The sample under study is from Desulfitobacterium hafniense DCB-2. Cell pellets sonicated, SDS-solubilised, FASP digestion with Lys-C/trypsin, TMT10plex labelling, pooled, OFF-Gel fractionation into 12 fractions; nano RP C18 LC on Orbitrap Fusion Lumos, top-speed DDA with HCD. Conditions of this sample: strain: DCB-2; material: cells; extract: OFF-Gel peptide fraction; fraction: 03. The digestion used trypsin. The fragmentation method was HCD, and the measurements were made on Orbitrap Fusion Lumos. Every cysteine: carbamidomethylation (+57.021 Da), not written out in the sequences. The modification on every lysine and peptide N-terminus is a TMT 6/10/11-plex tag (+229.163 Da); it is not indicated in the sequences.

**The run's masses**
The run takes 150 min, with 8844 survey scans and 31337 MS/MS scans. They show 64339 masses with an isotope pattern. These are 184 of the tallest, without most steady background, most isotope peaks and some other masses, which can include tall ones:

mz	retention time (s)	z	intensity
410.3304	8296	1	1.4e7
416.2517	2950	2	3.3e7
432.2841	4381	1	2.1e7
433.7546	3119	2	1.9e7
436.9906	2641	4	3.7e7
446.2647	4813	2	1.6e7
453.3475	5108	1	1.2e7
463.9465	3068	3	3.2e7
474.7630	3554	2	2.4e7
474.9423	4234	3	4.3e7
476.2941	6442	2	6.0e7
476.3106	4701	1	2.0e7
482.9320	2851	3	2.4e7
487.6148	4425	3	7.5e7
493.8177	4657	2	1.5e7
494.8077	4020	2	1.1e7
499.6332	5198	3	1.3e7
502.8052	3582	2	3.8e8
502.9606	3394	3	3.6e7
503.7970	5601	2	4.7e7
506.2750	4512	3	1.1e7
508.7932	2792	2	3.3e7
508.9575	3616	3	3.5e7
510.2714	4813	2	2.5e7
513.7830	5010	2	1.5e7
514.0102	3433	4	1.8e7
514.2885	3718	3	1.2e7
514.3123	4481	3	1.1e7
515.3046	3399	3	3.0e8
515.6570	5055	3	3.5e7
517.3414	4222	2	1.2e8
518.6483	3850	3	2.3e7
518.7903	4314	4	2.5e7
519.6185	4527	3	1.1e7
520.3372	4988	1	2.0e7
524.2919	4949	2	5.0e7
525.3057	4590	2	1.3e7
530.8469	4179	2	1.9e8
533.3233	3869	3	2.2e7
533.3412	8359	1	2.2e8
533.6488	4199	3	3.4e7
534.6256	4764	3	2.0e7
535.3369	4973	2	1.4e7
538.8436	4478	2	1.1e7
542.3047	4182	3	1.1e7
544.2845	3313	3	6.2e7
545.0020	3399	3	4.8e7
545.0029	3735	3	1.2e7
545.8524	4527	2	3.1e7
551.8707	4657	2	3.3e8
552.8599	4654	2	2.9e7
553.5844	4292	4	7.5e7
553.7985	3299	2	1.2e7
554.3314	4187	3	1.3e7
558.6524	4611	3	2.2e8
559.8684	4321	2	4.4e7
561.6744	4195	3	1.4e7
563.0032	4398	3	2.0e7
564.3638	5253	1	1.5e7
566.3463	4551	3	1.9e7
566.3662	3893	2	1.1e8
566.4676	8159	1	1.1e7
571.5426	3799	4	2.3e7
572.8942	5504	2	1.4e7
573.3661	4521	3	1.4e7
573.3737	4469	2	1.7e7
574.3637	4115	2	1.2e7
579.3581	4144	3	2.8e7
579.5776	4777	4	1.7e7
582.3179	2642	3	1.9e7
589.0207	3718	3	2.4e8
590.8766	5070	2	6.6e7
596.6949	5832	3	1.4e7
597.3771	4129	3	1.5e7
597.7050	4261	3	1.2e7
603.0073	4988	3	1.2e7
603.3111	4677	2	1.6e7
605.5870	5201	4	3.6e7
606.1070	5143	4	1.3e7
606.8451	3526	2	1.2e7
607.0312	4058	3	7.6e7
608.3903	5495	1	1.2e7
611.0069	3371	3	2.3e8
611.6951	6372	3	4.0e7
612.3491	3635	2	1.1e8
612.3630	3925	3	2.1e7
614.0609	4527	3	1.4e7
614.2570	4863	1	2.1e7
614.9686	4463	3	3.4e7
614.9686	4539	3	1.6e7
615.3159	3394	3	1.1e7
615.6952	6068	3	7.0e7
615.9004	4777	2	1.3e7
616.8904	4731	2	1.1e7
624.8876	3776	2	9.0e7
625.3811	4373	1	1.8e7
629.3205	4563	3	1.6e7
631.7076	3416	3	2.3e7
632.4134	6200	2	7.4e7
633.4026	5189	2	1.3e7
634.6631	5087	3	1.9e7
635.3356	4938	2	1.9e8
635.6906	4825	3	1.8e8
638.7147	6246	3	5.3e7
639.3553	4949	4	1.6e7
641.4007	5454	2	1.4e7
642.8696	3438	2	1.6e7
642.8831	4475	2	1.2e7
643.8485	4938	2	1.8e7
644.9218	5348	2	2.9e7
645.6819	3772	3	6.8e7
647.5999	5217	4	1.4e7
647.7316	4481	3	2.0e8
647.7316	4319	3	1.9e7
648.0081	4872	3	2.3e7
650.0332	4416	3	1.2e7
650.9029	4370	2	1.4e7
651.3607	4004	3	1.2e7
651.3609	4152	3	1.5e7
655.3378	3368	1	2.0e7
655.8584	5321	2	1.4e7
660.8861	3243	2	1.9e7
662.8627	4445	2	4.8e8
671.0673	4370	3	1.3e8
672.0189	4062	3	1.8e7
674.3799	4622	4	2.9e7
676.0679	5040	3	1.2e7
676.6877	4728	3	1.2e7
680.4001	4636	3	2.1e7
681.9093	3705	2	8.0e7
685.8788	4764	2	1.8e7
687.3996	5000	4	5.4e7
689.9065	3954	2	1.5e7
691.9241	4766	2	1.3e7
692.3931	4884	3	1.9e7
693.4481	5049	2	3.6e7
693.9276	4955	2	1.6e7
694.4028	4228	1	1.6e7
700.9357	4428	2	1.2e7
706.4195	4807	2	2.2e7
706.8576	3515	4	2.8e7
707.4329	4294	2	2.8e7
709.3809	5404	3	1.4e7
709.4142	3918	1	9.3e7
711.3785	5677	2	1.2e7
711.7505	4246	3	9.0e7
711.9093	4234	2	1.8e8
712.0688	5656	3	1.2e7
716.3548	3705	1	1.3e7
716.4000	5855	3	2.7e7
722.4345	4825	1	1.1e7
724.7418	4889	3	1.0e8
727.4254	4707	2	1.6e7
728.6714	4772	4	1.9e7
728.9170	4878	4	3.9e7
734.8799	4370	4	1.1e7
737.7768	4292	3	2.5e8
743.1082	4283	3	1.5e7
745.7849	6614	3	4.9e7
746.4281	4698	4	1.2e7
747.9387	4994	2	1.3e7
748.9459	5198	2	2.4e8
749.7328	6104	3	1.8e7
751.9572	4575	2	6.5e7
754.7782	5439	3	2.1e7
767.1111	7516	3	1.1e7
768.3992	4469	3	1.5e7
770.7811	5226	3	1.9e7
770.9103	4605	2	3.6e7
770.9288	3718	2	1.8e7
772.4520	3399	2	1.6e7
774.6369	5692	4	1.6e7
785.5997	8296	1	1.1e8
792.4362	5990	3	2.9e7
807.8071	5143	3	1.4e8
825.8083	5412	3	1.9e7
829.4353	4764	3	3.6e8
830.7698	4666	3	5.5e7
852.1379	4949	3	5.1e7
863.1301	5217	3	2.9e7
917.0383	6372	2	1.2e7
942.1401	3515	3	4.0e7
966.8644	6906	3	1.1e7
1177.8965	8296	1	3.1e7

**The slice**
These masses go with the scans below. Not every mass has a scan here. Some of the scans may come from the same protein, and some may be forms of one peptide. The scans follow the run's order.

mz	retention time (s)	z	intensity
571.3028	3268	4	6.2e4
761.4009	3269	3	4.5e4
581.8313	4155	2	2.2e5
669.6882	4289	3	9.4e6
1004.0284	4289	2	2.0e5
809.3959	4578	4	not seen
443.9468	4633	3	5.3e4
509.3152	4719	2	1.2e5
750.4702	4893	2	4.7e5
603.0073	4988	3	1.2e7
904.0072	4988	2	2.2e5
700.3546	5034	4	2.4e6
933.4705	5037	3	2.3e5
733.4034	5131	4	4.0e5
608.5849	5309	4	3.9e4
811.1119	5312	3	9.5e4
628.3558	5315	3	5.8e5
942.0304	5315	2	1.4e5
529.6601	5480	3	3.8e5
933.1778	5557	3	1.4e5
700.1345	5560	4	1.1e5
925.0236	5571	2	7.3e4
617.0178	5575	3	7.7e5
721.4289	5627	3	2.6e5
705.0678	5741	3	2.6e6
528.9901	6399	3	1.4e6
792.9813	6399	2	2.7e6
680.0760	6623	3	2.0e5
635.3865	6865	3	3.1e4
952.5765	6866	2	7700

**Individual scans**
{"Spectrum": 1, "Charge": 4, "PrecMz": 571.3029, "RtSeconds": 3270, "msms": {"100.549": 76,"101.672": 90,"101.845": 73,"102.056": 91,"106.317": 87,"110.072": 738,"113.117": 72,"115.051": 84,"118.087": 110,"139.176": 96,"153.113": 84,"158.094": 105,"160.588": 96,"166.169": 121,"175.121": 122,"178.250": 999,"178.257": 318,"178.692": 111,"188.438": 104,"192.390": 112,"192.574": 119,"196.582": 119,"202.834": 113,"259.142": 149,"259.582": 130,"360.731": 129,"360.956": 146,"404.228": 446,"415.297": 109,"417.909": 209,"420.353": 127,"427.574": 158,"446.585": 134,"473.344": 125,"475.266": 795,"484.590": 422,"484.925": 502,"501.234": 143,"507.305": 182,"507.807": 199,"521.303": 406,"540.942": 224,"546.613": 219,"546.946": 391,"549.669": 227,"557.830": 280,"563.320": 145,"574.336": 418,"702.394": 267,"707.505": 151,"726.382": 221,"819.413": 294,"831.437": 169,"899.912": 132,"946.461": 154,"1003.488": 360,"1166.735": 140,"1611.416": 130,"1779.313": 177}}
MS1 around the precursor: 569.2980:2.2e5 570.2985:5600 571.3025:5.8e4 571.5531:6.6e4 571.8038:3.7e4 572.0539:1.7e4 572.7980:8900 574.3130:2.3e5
Best match: REGVIQETHGDEGAVAGATR, 0.99
Peak assignments: 175.121 = y1 | 404.228 = y4 | 475.266 = y5 | 574.336 = y6 | 702.394 = y8 | 831.437 = y9 | 946.461 = y10 | 1003.488 = y11 | 521.303 = b7^2 | 726.382 = b11^2 | 484.590 = b11^3 | 819.413 = b13^2 | 546.613 = b13^3 | 158.094 = y1-NH3 | 259.142 = y2-NH3 | 102.056 = immonium E | 110.072 = immonium H | 484.925 = b11^3 isotope | 546.946 = b13^3 isotope

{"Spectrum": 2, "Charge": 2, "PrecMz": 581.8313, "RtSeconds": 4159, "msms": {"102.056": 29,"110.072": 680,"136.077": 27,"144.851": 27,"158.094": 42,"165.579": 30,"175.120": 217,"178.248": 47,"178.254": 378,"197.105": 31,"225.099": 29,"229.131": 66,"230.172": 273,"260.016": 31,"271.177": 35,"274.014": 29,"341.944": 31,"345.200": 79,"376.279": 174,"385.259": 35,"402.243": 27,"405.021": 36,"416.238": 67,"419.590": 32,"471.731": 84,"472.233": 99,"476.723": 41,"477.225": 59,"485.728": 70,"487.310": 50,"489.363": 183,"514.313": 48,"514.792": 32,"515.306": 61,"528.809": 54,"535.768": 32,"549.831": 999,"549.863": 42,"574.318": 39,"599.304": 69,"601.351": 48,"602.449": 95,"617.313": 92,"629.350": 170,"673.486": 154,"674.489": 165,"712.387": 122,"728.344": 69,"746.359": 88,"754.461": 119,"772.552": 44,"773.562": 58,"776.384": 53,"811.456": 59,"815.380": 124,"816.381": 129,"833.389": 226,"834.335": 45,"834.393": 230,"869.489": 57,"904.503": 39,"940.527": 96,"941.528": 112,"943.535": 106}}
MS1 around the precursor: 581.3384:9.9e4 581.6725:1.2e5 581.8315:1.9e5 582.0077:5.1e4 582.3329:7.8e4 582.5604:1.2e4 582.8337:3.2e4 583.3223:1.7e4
Best match: DAVNM[Oxidation]VLR, 0.90
Peak assignments: 175.120 = y1 | 345.200 = b1 | 416.238 = b2 | 515.306 = b3 | 629.350 = b4 | 776.384 = b5 | 158.094 = y1-NH3 | 271.177 = y2-NH3 | 754.461 = y7-CH4SO | 712.387 = b5-CH4SO | 811.456 = b6-CH4SO | 487.310 = a3 | 601.351 = a4 | 549.831 = precursor-CH4SO^2 | 230.172 = tag ion

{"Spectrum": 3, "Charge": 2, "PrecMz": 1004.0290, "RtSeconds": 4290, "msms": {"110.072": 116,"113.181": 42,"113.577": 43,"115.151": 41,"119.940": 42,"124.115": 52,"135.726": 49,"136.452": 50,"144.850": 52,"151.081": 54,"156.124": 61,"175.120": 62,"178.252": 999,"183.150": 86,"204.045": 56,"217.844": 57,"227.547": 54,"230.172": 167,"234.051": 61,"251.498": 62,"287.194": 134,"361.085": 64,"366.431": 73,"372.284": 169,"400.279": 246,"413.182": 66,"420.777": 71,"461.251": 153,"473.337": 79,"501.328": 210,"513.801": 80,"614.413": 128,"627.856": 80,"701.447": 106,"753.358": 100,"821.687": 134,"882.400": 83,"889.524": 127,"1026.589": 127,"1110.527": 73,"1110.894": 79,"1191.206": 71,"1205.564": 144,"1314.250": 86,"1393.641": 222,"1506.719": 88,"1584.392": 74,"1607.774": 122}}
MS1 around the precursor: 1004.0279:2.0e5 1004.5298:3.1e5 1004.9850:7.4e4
Best match: GITISTSHVEYETANR, 0.99
Peak assignments: 175.120 = y1 | 461.251 = y4 | 753.358 = y6 | 882.400 = y7 | 1205.564 = y10 | 1393.641 = y12 | 1506.719 = y13 | 1607.774 = y14 | 287.194 = b1 | 400.279 = b2 | 501.328 = b3 | 614.413 = b4 | 701.447 = b5 | 889.524 = b7 | 1026.589 = b8 | 513.801 = b8^2 | 627.856 = b10^2 | 372.284 = a2 | 473.337 = a3 | 413.182 = int(STSH) | 110.072 = immonium H | 230.172 = tag ion

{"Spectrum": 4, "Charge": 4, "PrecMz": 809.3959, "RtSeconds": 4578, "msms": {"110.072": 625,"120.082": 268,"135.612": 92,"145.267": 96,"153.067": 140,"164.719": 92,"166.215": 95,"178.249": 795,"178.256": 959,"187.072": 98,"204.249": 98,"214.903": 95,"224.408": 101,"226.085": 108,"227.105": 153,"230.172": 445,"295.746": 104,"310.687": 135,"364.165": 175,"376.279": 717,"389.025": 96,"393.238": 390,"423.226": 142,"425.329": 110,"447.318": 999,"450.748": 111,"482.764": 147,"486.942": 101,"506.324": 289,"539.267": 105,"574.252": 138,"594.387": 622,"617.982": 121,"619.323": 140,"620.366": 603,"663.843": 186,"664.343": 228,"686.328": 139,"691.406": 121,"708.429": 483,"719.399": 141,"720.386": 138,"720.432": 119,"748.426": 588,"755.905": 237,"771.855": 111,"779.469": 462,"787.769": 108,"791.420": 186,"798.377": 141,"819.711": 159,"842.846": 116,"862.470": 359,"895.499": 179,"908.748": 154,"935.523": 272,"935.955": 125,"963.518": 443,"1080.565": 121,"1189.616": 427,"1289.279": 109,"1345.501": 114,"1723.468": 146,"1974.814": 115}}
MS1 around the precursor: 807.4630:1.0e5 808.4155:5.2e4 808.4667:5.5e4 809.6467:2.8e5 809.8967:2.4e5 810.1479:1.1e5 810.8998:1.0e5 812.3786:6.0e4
Best match: YLNQNTPEHLAAHCM[Oxidation]EDADANFAK, 0.99
Peak assignments: 376.279 = y1 | 447.318 = y2 | 594.387 = y3 | 708.429 = y4 | 779.469 = y5 | 1080.565 = y8 | 393.238 = b1 | 506.324 = b2 | 620.366 = b3 | 748.426 = b4 | 862.470 = b5 | 963.518 = b6 | 1189.616 = b8 | 663.843 = b9^2 | 720.386 = b10^2 | 755.905 = b11^2 | 791.420 = b12^2 | 691.406 = y4-NH3 | 720.432 = a4 | 935.523 = a6 | 187.072 = int(DA) | 227.105 = int(PE) | 364.165 = int(PEH) | 619.323 = int(PEHLAA) | 110.072 = immonium H | 120.082 = immonium F | 230.172 = tag ion | 664.343 = b9^2 isotope

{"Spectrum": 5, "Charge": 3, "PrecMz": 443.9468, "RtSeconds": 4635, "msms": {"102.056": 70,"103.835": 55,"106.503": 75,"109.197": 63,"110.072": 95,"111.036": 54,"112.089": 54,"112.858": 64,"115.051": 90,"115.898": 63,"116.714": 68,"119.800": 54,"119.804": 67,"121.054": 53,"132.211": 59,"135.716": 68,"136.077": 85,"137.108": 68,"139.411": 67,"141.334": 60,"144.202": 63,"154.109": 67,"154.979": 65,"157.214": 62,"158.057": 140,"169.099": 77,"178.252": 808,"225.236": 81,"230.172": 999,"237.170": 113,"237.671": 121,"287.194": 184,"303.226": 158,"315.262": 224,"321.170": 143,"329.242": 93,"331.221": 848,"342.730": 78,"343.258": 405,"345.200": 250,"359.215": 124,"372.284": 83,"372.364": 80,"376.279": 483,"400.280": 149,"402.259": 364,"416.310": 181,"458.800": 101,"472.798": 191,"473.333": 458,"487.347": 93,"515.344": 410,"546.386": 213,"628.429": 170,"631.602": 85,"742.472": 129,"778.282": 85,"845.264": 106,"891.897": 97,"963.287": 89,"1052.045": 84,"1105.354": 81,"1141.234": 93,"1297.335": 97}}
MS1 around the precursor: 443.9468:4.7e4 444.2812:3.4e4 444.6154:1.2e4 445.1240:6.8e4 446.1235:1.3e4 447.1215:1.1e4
Best match: TALLNDPK, 0.99
Peak assignments: 376.279 = y1 | 473.333 = y2 | 237.170 = y2^2 | 331.221 = b1 | 402.259 = b2 | 515.344 = b3 | 628.429 = b4 | 742.472 = b5 | 303.226 = a1 | 487.347 = a3 | 230.172 = tag ion

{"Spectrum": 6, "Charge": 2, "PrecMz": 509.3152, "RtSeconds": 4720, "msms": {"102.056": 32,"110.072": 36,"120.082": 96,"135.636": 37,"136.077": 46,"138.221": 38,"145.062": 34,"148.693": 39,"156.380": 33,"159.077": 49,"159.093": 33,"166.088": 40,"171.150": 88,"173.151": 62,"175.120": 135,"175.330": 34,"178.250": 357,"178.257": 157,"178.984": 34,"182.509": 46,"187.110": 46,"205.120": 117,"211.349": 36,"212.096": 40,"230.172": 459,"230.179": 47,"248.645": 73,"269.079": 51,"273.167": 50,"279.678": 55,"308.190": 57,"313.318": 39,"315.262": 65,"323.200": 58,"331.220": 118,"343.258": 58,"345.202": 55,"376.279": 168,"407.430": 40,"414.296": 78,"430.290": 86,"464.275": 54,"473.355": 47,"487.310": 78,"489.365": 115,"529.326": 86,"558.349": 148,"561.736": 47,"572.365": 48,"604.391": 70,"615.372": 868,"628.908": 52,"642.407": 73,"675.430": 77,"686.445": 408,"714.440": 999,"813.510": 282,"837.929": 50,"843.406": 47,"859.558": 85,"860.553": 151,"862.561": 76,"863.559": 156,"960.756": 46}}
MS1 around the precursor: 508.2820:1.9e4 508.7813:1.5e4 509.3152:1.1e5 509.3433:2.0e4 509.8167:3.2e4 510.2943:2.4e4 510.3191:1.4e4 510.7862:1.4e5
Best match: TVGAGVVVS, 0.99
Peak assignments: 205.120 = y2 | 331.220 = b1 | 430.290 = b2 | 487.310 = b3 | 558.349 = b4 | 615.372 = b5 | 714.440 = b6 | 813.510 = b7 | 187.110 = y2-H2O | 686.445 = a6 | 230.172 = tag ion

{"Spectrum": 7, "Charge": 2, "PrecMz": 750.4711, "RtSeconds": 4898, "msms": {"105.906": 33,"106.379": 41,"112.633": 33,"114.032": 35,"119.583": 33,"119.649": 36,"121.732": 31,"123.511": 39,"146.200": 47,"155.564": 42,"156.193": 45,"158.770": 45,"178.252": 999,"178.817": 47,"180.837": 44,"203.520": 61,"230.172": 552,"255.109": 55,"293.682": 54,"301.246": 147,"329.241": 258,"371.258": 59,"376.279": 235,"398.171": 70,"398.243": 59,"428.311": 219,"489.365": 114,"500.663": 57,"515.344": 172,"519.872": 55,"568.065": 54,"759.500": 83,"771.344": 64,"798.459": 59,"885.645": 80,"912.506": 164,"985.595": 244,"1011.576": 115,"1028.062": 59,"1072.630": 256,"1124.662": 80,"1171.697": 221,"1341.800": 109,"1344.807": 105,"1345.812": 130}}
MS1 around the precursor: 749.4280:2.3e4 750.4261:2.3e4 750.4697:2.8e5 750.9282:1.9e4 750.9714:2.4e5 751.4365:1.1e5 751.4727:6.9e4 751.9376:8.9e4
Best match: VVSPEGNVLK, 0.99
Peak assignments: 376.279 = y1 | 489.365 = y2 | 759.500 = y5 | 985.595 = y7 | 1072.630 = y8 | 1171.697 = y9 | 329.241 = b1 | 428.311 = b2 | 515.344 = b3 | 798.459 = b6 | 912.506 = b7 | 1011.576 = b8 | 1124.662 = b9 | 301.246 = a1 | 398.171 = int(PEGN) | 230.172 = tag ion

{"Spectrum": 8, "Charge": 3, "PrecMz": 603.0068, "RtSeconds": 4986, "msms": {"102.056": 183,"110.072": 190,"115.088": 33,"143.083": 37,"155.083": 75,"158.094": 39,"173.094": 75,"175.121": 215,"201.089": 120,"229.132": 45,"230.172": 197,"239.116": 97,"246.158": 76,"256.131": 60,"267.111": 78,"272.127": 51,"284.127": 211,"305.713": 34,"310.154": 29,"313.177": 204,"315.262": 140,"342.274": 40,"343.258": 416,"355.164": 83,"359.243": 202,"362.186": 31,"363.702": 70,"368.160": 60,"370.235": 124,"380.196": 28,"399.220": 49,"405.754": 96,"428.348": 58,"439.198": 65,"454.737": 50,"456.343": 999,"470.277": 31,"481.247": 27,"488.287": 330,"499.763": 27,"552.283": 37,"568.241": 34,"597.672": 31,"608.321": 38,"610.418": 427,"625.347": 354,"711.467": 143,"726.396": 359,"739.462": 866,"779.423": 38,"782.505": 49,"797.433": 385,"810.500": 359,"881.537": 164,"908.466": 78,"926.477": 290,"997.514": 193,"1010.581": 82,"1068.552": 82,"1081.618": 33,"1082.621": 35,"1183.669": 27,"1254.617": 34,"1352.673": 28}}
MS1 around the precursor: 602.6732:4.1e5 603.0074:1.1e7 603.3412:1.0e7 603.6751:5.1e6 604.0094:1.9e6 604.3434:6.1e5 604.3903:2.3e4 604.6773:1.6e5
Best match: ILPGEAAEATHELAR, 0.99
Peak assignments: 175.121 = y1 | 246.158 = y2 | 359.243 = y3 | 488.287 = y4 | 625.347 = y5 | 313.177 = y5^2 | 726.396 = y6 | 363.702 = y6^2 | 797.433 = y7 | 399.220 = y7^2 | 926.477 = y8 | 997.514 = y9 | 1068.552 = y10 | 1254.617 = y12 | 343.258 = b1 | 456.343 = b2 | 610.418 = b4 | 739.462 = b5 | 810.500 = b6 | 881.537 = b7 | 1010.581 = b8 | 1081.618 = b9 | 158.094 = y1-NH3 | 229.132 = y2-NH3 | 470.277 = y4-H2O | 608.321 = y5-NH3 | 779.423 = y7-H2O | 908.466 = y8-H2O | 454.737 = y8-H2O^2 | 315.262 = a1 | 428.348 = a2 | 711.467 = a5 | 782.505 = a6 | 115.088 = int(AA-CO) | 143.083 = int(AA) | 155.083 = int(PG) | 173.094 = int(AT) | 201.089 = int(EA) | 239.116 = int(TH) | 267.111 = int(HE) | 272.127 = int(EAA) | 284.127 = int(PGE) | 310.154 = int(ATH) | 355.164 = int(PGEA) | 362.186 = int(HEL-H2O) | 368.160 = int(THE) | 380.196 = int(HEL) | 439.198 = int(EATH) | 481.247 = int(THEL) | 102.056 = immonium E | 110.072 = immonium H | 230.172 = tag ion | 1082.621 = b9 isotope

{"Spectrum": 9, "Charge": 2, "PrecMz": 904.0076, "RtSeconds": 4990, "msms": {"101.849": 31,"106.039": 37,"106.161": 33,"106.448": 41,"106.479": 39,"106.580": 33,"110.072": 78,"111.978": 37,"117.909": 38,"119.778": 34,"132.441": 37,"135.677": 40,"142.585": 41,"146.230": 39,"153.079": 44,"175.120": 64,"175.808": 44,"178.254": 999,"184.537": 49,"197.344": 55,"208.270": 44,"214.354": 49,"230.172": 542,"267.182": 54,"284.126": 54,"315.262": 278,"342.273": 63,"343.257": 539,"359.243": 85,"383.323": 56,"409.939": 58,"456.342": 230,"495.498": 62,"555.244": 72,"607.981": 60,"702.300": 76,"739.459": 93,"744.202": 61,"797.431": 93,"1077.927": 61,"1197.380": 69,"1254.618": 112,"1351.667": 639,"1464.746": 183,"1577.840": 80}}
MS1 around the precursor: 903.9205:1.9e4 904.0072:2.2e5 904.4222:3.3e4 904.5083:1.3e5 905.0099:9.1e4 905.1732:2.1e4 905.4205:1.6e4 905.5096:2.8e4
The same neutral mass as scan 8, in a different charge state and at about the same time. Shared peaks include that scan's b1, b2, b5, y1, y3, y7 and y12.
Best match: ILPGEAAEATHELAR, 0.99
Peak assignments: 175.120 = y1 | 359.243 = y3 | 797.431 = y7 | 1254.618 = y12 | 1351.667 = y13 | 1464.746 = y14 | 343.257 = b1 | 456.342 = b2 | 739.459 = b5 | 315.262 = a1 | 284.126 = int(PGE) | 555.244 = int(PGEAAE) | 110.072 = immonium H | 230.172 = tag ion

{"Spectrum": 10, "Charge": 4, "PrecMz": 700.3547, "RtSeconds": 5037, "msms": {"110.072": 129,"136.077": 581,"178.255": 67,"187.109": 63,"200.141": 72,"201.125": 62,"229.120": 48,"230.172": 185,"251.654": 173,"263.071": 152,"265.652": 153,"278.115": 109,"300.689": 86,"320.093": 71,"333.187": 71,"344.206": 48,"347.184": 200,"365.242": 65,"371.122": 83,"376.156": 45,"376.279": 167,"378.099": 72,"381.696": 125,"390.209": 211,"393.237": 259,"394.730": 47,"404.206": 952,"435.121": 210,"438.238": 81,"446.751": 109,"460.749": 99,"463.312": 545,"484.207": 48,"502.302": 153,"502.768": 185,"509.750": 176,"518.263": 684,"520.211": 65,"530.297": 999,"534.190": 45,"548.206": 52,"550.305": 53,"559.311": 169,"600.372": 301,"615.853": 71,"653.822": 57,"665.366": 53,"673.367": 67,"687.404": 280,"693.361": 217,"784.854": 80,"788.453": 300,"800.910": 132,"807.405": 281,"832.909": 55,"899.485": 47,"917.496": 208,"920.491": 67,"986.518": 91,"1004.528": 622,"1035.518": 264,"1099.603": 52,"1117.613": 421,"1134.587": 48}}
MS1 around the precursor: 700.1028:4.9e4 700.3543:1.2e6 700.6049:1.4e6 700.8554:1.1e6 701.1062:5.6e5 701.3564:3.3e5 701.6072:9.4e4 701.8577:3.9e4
Best match: YHYNIDVGDM[Oxidation]DILSETSHSK, 0.99
Peak assignments: 376.279 = y1 | 463.312 = y2 | 600.372 = y3 | 300.689 = y3^2 | 687.404 = y4 | 344.206 = y4^2 | 788.453 = y5 | 394.730 = y5^2 | 917.496 = y6 | 1004.528 = y7 | 502.768 = y7^2 | 1117.613 = y8 | 559.311 = y8^2 | 615.853 = y9^2 | 673.367 = y10^2 | 832.909 = y13^2 | 393.237 = b1 | 530.297 = b2 | 265.652 = b2^2 | 693.361 = b3 | 347.184 = b3^2 | 807.405 = b4 | 404.206 = b4^2 | 920.491 = b5 | 460.749 = b5^2 | 1035.518 = b6 | 518.263 = b6^2 | 1134.587 = b7 | 653.822 = b9^2 | 784.854 = b11^2 | 899.485 = y6-H2O | 986.518 = y7-H2O | 1099.603 = y8-H2O | 550.305 = y8-H2O^2 | 800.910 = y13-CH4SO^2 | 509.750 = b6-NH3^2 | 365.242 = a1 | 502.302 = a2 | 665.366 = a3 | 201.125 = int(LS) | 229.120 = int(ID) | 263.071 = int(DM[Oxidation]) | 278.115 = int(YN) | 320.093 = int(GDM[Oxidation]) | 376.156 = int(M[Oxidation]DI) | 378.099 = int(DM[Oxidation]D) | 435.121 = int(GDM[Oxidation]D) | 110.072 = immonium H | 136.077 = immonium Y | 230.172 = tag ion

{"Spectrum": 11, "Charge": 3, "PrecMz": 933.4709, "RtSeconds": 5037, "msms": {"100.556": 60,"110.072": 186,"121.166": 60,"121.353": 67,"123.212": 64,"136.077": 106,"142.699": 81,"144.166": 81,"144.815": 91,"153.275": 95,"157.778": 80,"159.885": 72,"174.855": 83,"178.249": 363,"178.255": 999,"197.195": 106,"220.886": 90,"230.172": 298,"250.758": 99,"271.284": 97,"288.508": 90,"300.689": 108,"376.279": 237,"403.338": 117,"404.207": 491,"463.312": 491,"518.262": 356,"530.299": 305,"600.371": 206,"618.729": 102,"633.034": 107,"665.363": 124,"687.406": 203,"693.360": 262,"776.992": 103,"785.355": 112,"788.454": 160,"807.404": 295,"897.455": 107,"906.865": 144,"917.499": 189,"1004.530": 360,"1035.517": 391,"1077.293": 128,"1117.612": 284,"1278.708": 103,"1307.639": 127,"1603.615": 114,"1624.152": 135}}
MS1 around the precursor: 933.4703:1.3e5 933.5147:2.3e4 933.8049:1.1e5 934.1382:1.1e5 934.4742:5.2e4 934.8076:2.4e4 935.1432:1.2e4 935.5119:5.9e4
Same neutral mass as scan 10, in a different charge state and at about the same time. Shared peaks include scan 10's y2, y3, y3^2, y4, y5, y6, y7 and y8.
Best match: YHYNIDVGDM[Oxidation]DILSETSHSK, 0.99
Peak assignments: 376.279 = y1 | 463.312 = y2 | 600.371 = y3 | 300.689 = y3^2 | 687.406 = y4 | 788.454 = y5 | 917.499 = y6 | 1004.530 = y7 | 1117.612 = y8 | 530.299 = b2 | 693.360 = b3 | 807.404 = b4 | 404.207 = b4^2 | 1035.517 = b6 | 518.262 = b6^2 | 665.363 = a3 | 110.072 = immonium H | 136.077 = immonium Y | 230.172 = tag ion

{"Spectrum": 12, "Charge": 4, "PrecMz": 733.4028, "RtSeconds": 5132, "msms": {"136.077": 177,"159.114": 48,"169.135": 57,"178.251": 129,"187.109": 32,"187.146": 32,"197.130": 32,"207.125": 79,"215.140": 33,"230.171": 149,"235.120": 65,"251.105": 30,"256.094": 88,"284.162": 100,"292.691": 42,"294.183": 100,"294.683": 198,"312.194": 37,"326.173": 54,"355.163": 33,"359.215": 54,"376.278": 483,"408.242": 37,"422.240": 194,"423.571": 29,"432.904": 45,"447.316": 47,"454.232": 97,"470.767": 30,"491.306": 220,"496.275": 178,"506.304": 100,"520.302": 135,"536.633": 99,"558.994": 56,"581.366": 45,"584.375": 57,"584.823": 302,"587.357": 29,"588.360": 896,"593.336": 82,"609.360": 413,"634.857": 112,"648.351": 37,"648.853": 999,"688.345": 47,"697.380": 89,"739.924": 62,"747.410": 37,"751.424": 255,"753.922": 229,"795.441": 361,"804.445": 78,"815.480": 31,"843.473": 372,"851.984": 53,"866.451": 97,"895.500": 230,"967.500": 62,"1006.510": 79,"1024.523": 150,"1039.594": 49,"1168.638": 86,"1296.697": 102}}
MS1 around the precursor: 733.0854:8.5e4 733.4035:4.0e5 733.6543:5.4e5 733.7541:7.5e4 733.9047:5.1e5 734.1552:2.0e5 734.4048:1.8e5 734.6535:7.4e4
Best match: EHIPHPVEQPLTLSVGTDYPDK, 0.99
Peak assignments: 376.278 = y1 | 491.306 = y2 | 588.360 = y3 | 294.683 = y3^2 | 751.424 = y4 | 866.451 = y5 | 967.500 = y6 | 1024.523 = y7 | 359.215 = b1 | 496.275 = b2 | 609.360 = b3 | 843.473 = b5 | 422.240 = b5^2 | 470.767 = b6^2 | 1039.594 = b7 | 520.302 = b7^2 | 1168.638 = b8 | 584.823 = b8^2 | 1296.697 = b9 | 648.853 = b9^2 | 432.904 = b9^3 | 697.380 = b10^2 | 753.922 = b11^2 | 804.445 = b12^2 | 536.633 = b12^3 | 1006.510 = y7-H2O | 795.441 = b12-H2O^2 | 851.984 = b13-H2O^2 | 895.500 = b14-H2O^2 | 581.366 = a3 | 815.480 = a5 | 159.114 = int(SV-CO) | 169.135 = int(PV-CO) | 187.109 = int(SV) | 187.146 = int(LT-CO) | 197.130 = int(PV) | 207.125 = int(PH-CO) | 215.140 = int(LT) | 235.120 = int(PH) | 294.183 = int(PLT-H2O) | 312.194 = int(PLT) | 326.173 = int(PVE) | 355.163 = int(EQP) | 454.232 = int(PVEQ) | 688.345 = int(PHPVEQ) | 136.077 = immonium Y | 230.171 = tag ion

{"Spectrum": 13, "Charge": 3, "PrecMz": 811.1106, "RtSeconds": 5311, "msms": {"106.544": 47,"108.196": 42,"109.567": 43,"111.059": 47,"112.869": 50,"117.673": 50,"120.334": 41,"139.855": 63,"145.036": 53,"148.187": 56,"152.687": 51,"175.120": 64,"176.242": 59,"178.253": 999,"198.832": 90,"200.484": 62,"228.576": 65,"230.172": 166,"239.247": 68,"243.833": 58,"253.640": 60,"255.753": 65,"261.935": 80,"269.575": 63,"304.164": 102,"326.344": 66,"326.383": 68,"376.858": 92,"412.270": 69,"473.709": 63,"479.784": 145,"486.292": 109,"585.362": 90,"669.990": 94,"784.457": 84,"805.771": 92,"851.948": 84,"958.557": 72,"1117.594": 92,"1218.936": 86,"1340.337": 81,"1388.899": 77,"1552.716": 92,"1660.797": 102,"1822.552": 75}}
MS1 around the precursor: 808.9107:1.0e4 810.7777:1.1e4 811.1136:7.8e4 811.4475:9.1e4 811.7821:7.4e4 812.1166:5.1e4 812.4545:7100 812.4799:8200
Best match: AGGAVAQAFDQIDKAPEER, 0.90
Peak assignments: 175.120 = y1 | 304.164 = y2 | 958.557 = y6 | 479.784 = y6^2 | 486.292 = b4 | 585.362 = b5 | 784.457 = b7 | 1117.594 = b10 | 230.172 = tag ion

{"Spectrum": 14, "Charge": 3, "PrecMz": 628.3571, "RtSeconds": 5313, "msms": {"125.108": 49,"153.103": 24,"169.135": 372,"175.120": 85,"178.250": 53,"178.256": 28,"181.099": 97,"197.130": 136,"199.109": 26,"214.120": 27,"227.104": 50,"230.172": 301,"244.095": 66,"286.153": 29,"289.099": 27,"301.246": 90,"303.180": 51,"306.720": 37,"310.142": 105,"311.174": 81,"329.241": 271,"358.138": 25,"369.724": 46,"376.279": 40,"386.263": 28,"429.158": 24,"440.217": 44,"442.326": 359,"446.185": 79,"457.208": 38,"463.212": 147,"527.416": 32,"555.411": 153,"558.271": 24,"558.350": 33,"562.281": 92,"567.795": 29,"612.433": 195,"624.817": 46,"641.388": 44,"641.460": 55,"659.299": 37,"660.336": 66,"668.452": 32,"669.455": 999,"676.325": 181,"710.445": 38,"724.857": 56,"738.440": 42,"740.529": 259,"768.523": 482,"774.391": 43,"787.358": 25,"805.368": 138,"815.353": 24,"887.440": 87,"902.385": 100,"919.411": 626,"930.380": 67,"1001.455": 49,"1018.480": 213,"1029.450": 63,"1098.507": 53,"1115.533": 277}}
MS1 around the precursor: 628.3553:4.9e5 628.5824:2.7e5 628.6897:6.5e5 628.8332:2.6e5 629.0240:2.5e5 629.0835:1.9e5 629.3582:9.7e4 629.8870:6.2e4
Best match: VIIGGVPVNENVCQR, 0.99
Peak assignments: 175.120 = y1 | 303.180 = y2 | 463.212 = y3 | 562.281 = y4 | 676.325 = y5 | 805.368 = y6 | 919.411 = y7 | 1018.480 = y8 | 1115.533 = y9 | 558.271 = y9^2 | 329.241 = b1 | 442.326 = b2 | 555.411 = b3 | 612.433 = b4 | 669.455 = b5 | 768.523 = b6 | 286.153 = y2-NH3 | 446.185 = y3-NH3 | 659.299 = y5-NH3 | 787.358 = y6-H2O | 902.385 = y7-NH3 | 1001.455 = y8-NH3 | 1098.507 = y9-NH3 | 301.246 = a1 | 527.416 = a3 | 641.460 = a5 | 740.529 = a6 | 169.135 = int(VP-CO) | 197.130 = int(VP) | 214.120 = int(VN) | 244.095 = int(NE) | 289.099 = int(CQ) | 311.174 = int(PVN) | 358.138 = int(NEN) | 440.217 = int(PVNE) | 457.208 = int(VNEN) | 230.172 = tag ion

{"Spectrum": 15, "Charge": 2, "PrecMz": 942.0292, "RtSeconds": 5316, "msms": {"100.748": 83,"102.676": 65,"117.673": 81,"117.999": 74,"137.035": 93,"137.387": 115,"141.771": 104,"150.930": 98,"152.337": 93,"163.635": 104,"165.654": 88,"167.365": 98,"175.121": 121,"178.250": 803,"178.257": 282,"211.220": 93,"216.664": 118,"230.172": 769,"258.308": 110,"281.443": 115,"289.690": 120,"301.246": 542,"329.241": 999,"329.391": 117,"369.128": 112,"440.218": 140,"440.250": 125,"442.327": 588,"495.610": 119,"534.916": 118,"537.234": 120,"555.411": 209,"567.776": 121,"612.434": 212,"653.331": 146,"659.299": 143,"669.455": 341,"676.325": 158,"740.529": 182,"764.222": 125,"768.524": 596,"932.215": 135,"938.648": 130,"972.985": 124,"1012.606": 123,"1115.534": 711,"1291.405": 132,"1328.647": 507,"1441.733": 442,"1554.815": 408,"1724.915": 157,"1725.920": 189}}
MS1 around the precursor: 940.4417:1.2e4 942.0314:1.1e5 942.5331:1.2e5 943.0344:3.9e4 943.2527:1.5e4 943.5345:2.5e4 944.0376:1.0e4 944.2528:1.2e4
The same neutral mass as scan 14, at another charge and at about the same time. The peaks in common include scan 14's b2, b3, b4, b5, b6, y1, y5 and y9.
Best match: VIIGGVPVNENVCQR, 0.99
Peak assignments: 175.121 = y1 | 676.325 = y5 | 1115.534 = y9 | 1328.647 = y12 | 1441.733 = y13 | 1554.815 = y14 | 329.241 = b1 | 442.327 = b2 | 555.411 = b3 | 612.434 = b4 | 669.455 = b5 | 768.524 = b6 | 659.299 = y5-NH3 | 301.246 = a1 | 740.529 = a6 | 440.218 = int(PVNE) | 653.331 = int(PVNENV) | 230.172 = tag ion

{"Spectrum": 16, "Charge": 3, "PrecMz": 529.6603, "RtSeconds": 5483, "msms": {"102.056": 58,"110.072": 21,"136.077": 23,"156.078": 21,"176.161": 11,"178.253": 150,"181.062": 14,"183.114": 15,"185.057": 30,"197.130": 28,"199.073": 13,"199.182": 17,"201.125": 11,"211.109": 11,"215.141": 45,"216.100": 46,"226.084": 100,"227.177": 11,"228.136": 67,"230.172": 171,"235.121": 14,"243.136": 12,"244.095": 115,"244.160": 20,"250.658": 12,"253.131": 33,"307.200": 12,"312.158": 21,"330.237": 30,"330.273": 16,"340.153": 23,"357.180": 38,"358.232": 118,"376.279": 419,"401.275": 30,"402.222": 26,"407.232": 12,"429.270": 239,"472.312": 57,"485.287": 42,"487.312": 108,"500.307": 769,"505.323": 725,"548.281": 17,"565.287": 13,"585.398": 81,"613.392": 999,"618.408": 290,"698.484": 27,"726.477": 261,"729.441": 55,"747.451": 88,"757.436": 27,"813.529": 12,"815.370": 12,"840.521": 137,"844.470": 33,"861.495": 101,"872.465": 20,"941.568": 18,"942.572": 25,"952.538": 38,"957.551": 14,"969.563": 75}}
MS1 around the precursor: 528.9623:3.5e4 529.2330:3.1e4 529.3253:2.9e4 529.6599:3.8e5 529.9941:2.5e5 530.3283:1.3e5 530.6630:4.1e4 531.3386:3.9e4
Best match: QAALINELEK, 0.99
Peak assignments: 376.279 = y1 | 505.323 = y2 | 618.408 = y3 | 747.451 = y4 | 861.495 = y5 | 358.232 = b1 | 429.270 = b2 | 500.307 = b3 | 613.392 = b4 | 726.477 = b5 | 840.521 = b6 | 969.563 = b7 | 487.312 = y2-H2O | 244.160 = y2-H2O^2 | 729.441 = y4-H2O | 844.470 = y5-NH3 | 957.551 = y6-NH3 | 952.538 = b7-NH3 | 330.237 = a1 | 401.275 = a2 | 472.312 = a3 | 585.398 = a4 | 698.484 = a5 | 941.568 = a7 | 199.182 = int(LI-CO) | 215.141 = int(EL-CO) | 216.100 = int(NE-CO) | 226.084 = int(NE-H2O) | 227.177 = int(LI) | 228.136 = int(IN) | 243.136 = int(EL) | 244.095 = int(NE) | 357.180 = int(INE) | 102.056 = immonium E | 230.172 = tag ion

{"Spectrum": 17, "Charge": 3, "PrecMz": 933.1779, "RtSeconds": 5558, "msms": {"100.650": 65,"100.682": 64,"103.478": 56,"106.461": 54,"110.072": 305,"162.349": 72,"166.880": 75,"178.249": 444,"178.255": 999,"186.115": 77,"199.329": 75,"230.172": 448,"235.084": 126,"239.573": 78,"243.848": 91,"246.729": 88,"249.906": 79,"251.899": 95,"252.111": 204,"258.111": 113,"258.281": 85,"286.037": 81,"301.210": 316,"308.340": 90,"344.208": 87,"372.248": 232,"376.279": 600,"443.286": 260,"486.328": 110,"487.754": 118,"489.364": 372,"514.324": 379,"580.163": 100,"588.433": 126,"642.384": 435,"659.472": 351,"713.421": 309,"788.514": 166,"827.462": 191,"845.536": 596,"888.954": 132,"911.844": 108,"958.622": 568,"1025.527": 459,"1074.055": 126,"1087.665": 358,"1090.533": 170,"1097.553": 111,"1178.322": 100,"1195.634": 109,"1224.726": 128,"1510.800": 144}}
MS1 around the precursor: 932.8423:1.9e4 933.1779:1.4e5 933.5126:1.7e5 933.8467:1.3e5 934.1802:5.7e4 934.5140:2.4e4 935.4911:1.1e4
Best match: AAAAQANM[Oxidation]DIGSLNHEIGEAVIK, 0.99
Peak assignments: 376.279 = y1 | 489.364 = y2 | 588.433 = y3 | 659.472 = y4 | 788.514 = y5 | 845.536 = y6 | 958.622 = y7 | 1087.665 = y8 | 1224.726 = y9 | 301.210 = b1 | 372.248 = b2 | 443.286 = b3 | 514.324 = b4 | 642.384 = b5 | 713.421 = b6 | 827.462 = b7 | 1025.527 = b9-CH4SO | 1195.634 = b11-CH4SO | 486.328 = a4 | 911.844 = precursor-CH4SO^3 | 252.111 = int(NH) | 258.111 = int(GEA) | 110.072 = immonium H | 230.172 = tag ion

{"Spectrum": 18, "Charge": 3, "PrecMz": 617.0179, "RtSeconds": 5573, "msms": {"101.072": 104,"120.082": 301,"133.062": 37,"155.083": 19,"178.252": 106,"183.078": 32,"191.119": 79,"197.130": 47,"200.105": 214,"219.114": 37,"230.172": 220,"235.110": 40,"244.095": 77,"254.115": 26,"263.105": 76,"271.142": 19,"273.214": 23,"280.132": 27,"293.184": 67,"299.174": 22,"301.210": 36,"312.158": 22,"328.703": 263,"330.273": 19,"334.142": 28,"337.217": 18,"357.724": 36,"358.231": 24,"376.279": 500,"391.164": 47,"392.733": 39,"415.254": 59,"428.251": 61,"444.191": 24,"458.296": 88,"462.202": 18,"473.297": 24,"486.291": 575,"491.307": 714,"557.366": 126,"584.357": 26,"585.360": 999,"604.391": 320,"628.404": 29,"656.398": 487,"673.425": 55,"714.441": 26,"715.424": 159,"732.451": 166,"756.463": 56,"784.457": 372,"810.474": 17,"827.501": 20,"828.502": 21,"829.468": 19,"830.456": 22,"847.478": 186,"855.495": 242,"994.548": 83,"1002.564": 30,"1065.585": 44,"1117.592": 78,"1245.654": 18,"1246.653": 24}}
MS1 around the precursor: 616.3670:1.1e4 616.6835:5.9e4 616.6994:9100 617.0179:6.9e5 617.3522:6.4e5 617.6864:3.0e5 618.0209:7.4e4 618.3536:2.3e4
Relative to scan 13, this peptide measures about 582.28 Da lighter. Shared peaks include that scan's b4, b5, b7 and b10. Moved by the same mass: that scan's y6 to 376.279 (y1 here).
Best match: AGGAVAQAFDQIDK, 0.99
Peak assignments: 376.279 = y1 | 491.307 = y2 | 604.391 = y3 | 732.451 = y4 | 847.478 = y5 | 994.548 = y6 | 1065.585 = y7 | 301.210 = b1 | 358.231 = b2 | 415.254 = b3 | 486.291 = b4 | 585.360 = b5 | 656.398 = b6 | 784.457 = b7 | 855.495 = b8 | 1002.564 = b9 | 1117.592 = b10 | 1245.654 = b11 | 473.297 = y2-H2O | 714.441 = y4-H2O | 715.424 = y4-NH3 | 357.724 = y4-H2O^2 | 829.468 = y5-H2O | 830.456 = y5-NH3 | 273.214 = a1 | 458.296 = a4 | 557.366 = a5 | 628.404 = a6 | 756.463 = a7 | 827.501 = a8 | 191.119 = int(AF-CO) | 200.105 = int(AQ) | 219.114 = int(AF) | 235.110 = int(FD-CO) | 244.095 = int(DQ) | 263.105 = int(FD) | 271.142 = int(AQA) | 299.174 = int(VAQ) | 334.142 = int(AFD) | 391.164 = int(FDQ) | 462.202 = int(QAFD) | 101.072 = immonium Q | 120.082 = immonium F | 230.172 = tag ion | 828.502 = a8 isotope | 1246.653 = b11 isotope

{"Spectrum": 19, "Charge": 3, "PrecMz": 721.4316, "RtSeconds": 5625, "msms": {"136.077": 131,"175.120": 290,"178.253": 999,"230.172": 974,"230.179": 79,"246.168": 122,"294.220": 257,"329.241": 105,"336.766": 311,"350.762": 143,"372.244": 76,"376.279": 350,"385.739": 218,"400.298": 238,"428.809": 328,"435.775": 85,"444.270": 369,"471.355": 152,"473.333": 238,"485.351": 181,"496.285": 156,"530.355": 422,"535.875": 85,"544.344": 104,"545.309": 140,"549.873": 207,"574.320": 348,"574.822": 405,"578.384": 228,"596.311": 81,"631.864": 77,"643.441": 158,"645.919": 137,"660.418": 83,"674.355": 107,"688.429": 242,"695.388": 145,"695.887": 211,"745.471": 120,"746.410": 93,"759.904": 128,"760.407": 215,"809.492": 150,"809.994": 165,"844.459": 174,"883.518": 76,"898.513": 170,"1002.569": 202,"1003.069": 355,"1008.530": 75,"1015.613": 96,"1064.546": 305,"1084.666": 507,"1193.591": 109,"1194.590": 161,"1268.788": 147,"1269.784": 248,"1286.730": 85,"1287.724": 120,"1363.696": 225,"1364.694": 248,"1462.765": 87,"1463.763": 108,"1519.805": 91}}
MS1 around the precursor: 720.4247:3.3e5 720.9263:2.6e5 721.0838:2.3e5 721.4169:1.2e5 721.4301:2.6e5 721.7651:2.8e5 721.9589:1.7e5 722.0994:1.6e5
Best match: KIVGLEGYGLEIQER, 0.99
Peak assignments: 175.120 = y1 | 545.309 = y4 | 674.355 = y5 | 844.459 = y7 | 1064.546 = y9 | 1193.591 = y10 | 1363.696 = y12 | 1462.765 = y13 | 294.220 = b1^2 | 350.762 = b2^2 | 400.298 = b3^2 | 428.809 = b4^2 | 485.351 = b5^2 | 549.873 = b6^2 | 578.384 = b7^2 | 688.429 = b9^2 | 809.492 = b11^2 | 136.077 = immonium Y | 230.172 = tag ion | 809.994 = b11^2 isotope | 1194.590 = y10 isotope | 1364.694 = y12 isotope | 1463.763 = y13 isotope

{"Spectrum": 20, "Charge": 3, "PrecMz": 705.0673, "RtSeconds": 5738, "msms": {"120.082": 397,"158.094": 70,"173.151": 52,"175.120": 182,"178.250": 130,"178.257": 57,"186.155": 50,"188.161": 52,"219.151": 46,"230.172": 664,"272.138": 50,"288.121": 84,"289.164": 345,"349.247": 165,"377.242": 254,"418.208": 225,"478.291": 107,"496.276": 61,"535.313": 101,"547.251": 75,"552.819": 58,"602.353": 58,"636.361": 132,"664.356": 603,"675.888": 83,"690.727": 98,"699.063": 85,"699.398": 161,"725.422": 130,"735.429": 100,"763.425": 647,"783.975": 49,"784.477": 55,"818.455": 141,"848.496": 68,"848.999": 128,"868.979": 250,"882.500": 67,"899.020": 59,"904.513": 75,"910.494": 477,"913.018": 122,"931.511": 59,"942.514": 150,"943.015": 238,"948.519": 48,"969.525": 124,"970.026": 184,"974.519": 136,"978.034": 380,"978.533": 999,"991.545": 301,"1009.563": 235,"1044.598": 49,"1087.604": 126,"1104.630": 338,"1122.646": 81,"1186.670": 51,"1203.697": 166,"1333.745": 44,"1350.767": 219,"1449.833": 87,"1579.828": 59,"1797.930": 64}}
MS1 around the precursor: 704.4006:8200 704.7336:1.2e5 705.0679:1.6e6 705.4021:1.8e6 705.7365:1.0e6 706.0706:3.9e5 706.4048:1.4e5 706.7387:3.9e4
Best match: FTGEVFVLSKEEGGR, 0.99
Peak assignments: 175.120 = y1 | 289.164 = y3 | 418.208 = y4 | 547.251 = y5 | 904.513 = y6 | 991.545 = y7 | 496.276 = y7^2 | 1104.630 = y8 | 552.819 = y8^2 | 1203.697 = y9 | 602.353 = y9^2 | 1350.767 = y10 | 675.888 = y10^2 | 1449.833 = y11 | 725.422 = y11^2 | 818.455 = y13^2 | 868.979 = y14^2 | 377.242 = b1 | 478.291 = b2 | 535.313 = b3 | 664.356 = b4 | 763.425 = b5 | 910.494 = b6 | 1009.563 = b7 | 1122.646 = b8 | 783.975 = b10^2 | 848.496 = b11^2 | 913.018 = b12^2 | 158.094 = y1-NH3 | 272.138 = y3-NH3 | 974.519 = y7-NH3 | 1087.604 = y8-NH3 | 1186.670 = y9-NH3 | 1333.745 = y10-NH3 | 349.247 = a1 | 636.361 = a4 | 735.429 = a5 | 882.500 = a6 | 699.063 = precursor-H2O^3 | 699.398 = precursor-NH3^3 | 288.121 = int(TGE) | 120.082 = immonium F | 230.172 = tag ion | 784.477 = b10^2 isotope | 848.999 = b11^2 isotope

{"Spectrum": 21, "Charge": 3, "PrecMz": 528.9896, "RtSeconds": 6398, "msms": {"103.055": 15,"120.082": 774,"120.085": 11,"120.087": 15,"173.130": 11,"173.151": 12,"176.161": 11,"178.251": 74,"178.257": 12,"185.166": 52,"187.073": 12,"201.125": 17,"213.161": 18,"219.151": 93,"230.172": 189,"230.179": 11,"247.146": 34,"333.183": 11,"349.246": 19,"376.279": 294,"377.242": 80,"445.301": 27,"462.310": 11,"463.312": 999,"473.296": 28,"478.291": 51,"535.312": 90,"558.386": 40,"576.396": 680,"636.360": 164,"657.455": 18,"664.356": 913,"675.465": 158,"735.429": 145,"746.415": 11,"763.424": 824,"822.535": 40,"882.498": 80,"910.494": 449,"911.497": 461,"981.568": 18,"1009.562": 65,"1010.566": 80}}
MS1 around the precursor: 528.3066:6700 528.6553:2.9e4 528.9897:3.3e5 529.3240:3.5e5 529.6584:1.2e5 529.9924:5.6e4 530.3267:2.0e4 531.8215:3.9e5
Against scan 20, this peptide measures about 528.23 Da lighter. Shared peaks include that scan's b1, b2, b3, b4, b5, b6 and b7. Shifted by that mass: that scan's y6 to 376.279 (y1 here), y7 to 463.312 (y2 here), y8 to 576.396 (y3 here), y9 to 675.465 (y4 here), y10 to 822.535 (y5 here).
Best match: FTGEVFVLSK, 0.99
Peak assignments: 376.279 = y1 | 463.312 = y2 | 576.396 = y3 | 675.465 = y4 | 822.535 = y5 | 377.242 = b1 | 478.291 = b2 | 535.312 = b3 | 664.356 = b4 | 763.424 = b5 | 910.494 = b6 | 1009.562 = b7 | 445.301 = y2-H2O | 558.386 = y3-H2O | 657.455 = y4-H2O | 349.246 = a1 | 636.360 = a4 | 735.429 = a5 | 882.498 = a6 | 981.568 = a7 | 173.130 = int(LS-CO) | 185.166 = int(VL-CO) | 187.073 = int(GE) | 201.125 = int(LS) | 213.161 = int(VL) | 219.151 = int(VF-CO) | 247.146 = int(VF) | 120.082 = immonium F | 230.172 = tag ion | 911.497 = b6 isotope | 1010.566 = b7 isotope

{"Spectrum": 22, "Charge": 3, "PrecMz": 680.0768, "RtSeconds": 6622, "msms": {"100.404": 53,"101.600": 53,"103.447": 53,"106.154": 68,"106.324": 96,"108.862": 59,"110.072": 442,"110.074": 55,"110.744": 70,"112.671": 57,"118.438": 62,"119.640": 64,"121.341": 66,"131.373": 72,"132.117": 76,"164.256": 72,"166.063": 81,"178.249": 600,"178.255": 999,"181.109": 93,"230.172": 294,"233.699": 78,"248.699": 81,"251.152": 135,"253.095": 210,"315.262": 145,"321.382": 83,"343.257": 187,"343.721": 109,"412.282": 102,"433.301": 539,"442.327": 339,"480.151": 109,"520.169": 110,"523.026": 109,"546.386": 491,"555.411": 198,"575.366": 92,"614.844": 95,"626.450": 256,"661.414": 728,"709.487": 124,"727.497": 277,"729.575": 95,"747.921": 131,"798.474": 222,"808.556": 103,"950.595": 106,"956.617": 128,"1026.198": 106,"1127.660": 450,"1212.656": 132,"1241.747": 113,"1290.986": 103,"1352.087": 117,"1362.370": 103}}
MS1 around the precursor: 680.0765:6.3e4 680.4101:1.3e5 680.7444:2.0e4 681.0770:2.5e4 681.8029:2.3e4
Best match: IVLATVEGDLHDIGK, 0.99
Peak assignments: 433.301 = y2 | 546.386 = y3 | 661.414 = y4 | 798.474 = y5 | 1212.656 = y9 | 343.257 = b1 | 442.327 = b2 | 555.411 = b3 | 626.450 = b4 | 727.497 = b5 | 1127.660 = b9 | 709.487 = b5-H2O | 808.556 = b6-H2O | 315.262 = a1 | 251.152 = int(LH) | 253.095 = int(HD) | 110.072 = immonium H | 230.172 = tag ion

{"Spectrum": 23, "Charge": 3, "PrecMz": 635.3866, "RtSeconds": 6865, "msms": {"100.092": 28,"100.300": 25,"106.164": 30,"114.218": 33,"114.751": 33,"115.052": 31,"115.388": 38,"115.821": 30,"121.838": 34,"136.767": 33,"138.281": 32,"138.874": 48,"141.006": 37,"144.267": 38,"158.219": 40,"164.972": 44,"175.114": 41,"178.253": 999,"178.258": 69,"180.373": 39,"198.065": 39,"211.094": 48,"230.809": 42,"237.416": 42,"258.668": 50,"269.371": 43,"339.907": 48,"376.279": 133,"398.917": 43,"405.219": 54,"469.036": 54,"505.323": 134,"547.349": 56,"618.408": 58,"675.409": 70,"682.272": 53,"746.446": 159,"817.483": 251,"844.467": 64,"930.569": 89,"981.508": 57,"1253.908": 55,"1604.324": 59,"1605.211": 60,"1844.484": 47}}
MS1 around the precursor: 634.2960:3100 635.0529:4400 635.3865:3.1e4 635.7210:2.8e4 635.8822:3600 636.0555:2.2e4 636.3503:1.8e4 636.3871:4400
Against scan 16, this peptide measures about 317.18 Da heavier. Recurring here: that scan's y1, y2 and y3. Shifted by that mass: that scan's b1 to 675.409 (b4 here), b2 to 746.446 (b5 here), b3 to 817.483 (b6 here), b4 to 930.569 (b7 here).
Best match: AVFQAALINELEK, 0.99
Peak assignments: 376.279 = y1 | 505.323 = y2 | 618.408 = y3 | 547.349 = b3 | 675.409 = b4 | 746.446 = b5 | 817.483 = b6 | 930.569 = b7 | 844.467 = y5-NH3

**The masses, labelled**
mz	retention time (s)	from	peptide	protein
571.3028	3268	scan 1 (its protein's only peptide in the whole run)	REGVIQETHGDEGAVAGATR	Hut operon positive regulatory protein (B8FPI2) (rests on one peptide)
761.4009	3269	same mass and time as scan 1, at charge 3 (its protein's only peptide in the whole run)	REGVIQETHGDEGAVAGATR	Hut operon positive regulatory protein (B8FPI2) (rests on one peptide)
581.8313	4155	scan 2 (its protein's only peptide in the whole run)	DAVNM[Oxidation]VLR	Uncharacterized protein (B8FW31) (rests on one peptide)
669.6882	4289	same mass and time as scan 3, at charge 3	GITISTSHVEYETANR	tuf
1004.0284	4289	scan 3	GITISTSHVEYETANR	tuf
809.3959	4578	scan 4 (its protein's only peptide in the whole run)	YLNQNTPEHLAAHCM[Oxidation]EDADANFAK	leuD (rests on one peptide)
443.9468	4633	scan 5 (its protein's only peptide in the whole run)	TALLNDPK	isochorismate synthase (B8FTY7) (rests on one peptide)
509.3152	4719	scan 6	TVGAGVVVS	tuf
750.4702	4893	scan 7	VVSPEGNVLK	atpC
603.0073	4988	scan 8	ILPGEAAEATHELAR	Electron transfer flavoprotein subunit beta (B8FXG6)
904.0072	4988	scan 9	ILPGEAAEATHELAR	Electron transfer flavoprotein subunit beta (B8FXG6)
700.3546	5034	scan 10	YHYNIDVGDM[Oxidation]DILSETSHSK	Methyltransferase type 12 (B8FVR5)
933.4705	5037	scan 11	YHYNIDVGDM[Oxidation]DILSETSHSK	Methyltransferase type 12 (B8FVR5)
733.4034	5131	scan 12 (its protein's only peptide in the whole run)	EHIPHPVEQPLTLSVGTDYPDK	Uncharacterized protein (B8FV09) (rests on one peptide)
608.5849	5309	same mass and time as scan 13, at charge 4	AGGAVAQAFDQIDKAPEER	tuf
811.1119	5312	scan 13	AGGAVAQAFDQIDKAPEER	tuf
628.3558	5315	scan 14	VIIGGVPVNENVCQR	Cobalamin B12-binding domain protein (B8FVZ8)
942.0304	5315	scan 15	VIIGGVPVNENVCQR	Cobalamin B12-binding domain protein (B8FVZ8)
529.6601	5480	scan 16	QAALINELEK	Membrane spanning protein (B8FYM1)
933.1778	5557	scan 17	AAAAQANM[Oxidation]DIGSLNHEIGEAVIK	Aspartate ammonia-lyase (B8FVF8)
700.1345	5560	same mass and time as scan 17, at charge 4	AAAAQANM[Oxidation]DIGSLNHEIGEAVIK	Aspartate ammonia-lyase (B8FVF8)
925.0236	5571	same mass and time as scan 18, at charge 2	AGGAVAQAFDQIDK	tuf
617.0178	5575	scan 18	AGGAVAQAFDQIDK	tuf
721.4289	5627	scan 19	KIVGLEGYGLEIQER	ribBA
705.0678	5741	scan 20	FTGEVFVLSKEEGGR	tuf
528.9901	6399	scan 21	FTGEVFVLSK	tuf
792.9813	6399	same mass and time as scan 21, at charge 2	FTGEVFVLSK	tuf
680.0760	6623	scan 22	IVLATVEGDLHDIGK	Cobalamin B12-binding domain protein (B8FVZ8)
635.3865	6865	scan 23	AVFQAALINELEK	Membrane spanning protein (B8FYM1)
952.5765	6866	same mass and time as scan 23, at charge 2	AVFQAALINELEK	Membrane spanning protein (B8FYM1)

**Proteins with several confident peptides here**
- Scans 3, 6, 13, 18, 20 and 21: 6 peptides of Elongation factor Tu (tuf, B8G1W4). These scans cover residues 39-57, 60-75, 311-325 and 389-397 of its 400 residues.
- Scans 14, 15 and 22: 2 peptides of Cobalamin B12-binding domain protein (Dhaf_0720, B8FVZ8). These scans cover residues 92-106 and 175-189 of its 211 residues.
- Scans 16 and 23: 2 peptides of Membrane spanning protein (Dhaf_2921, B8FYM1). These scans cover residues 2-14 of its 250 residues.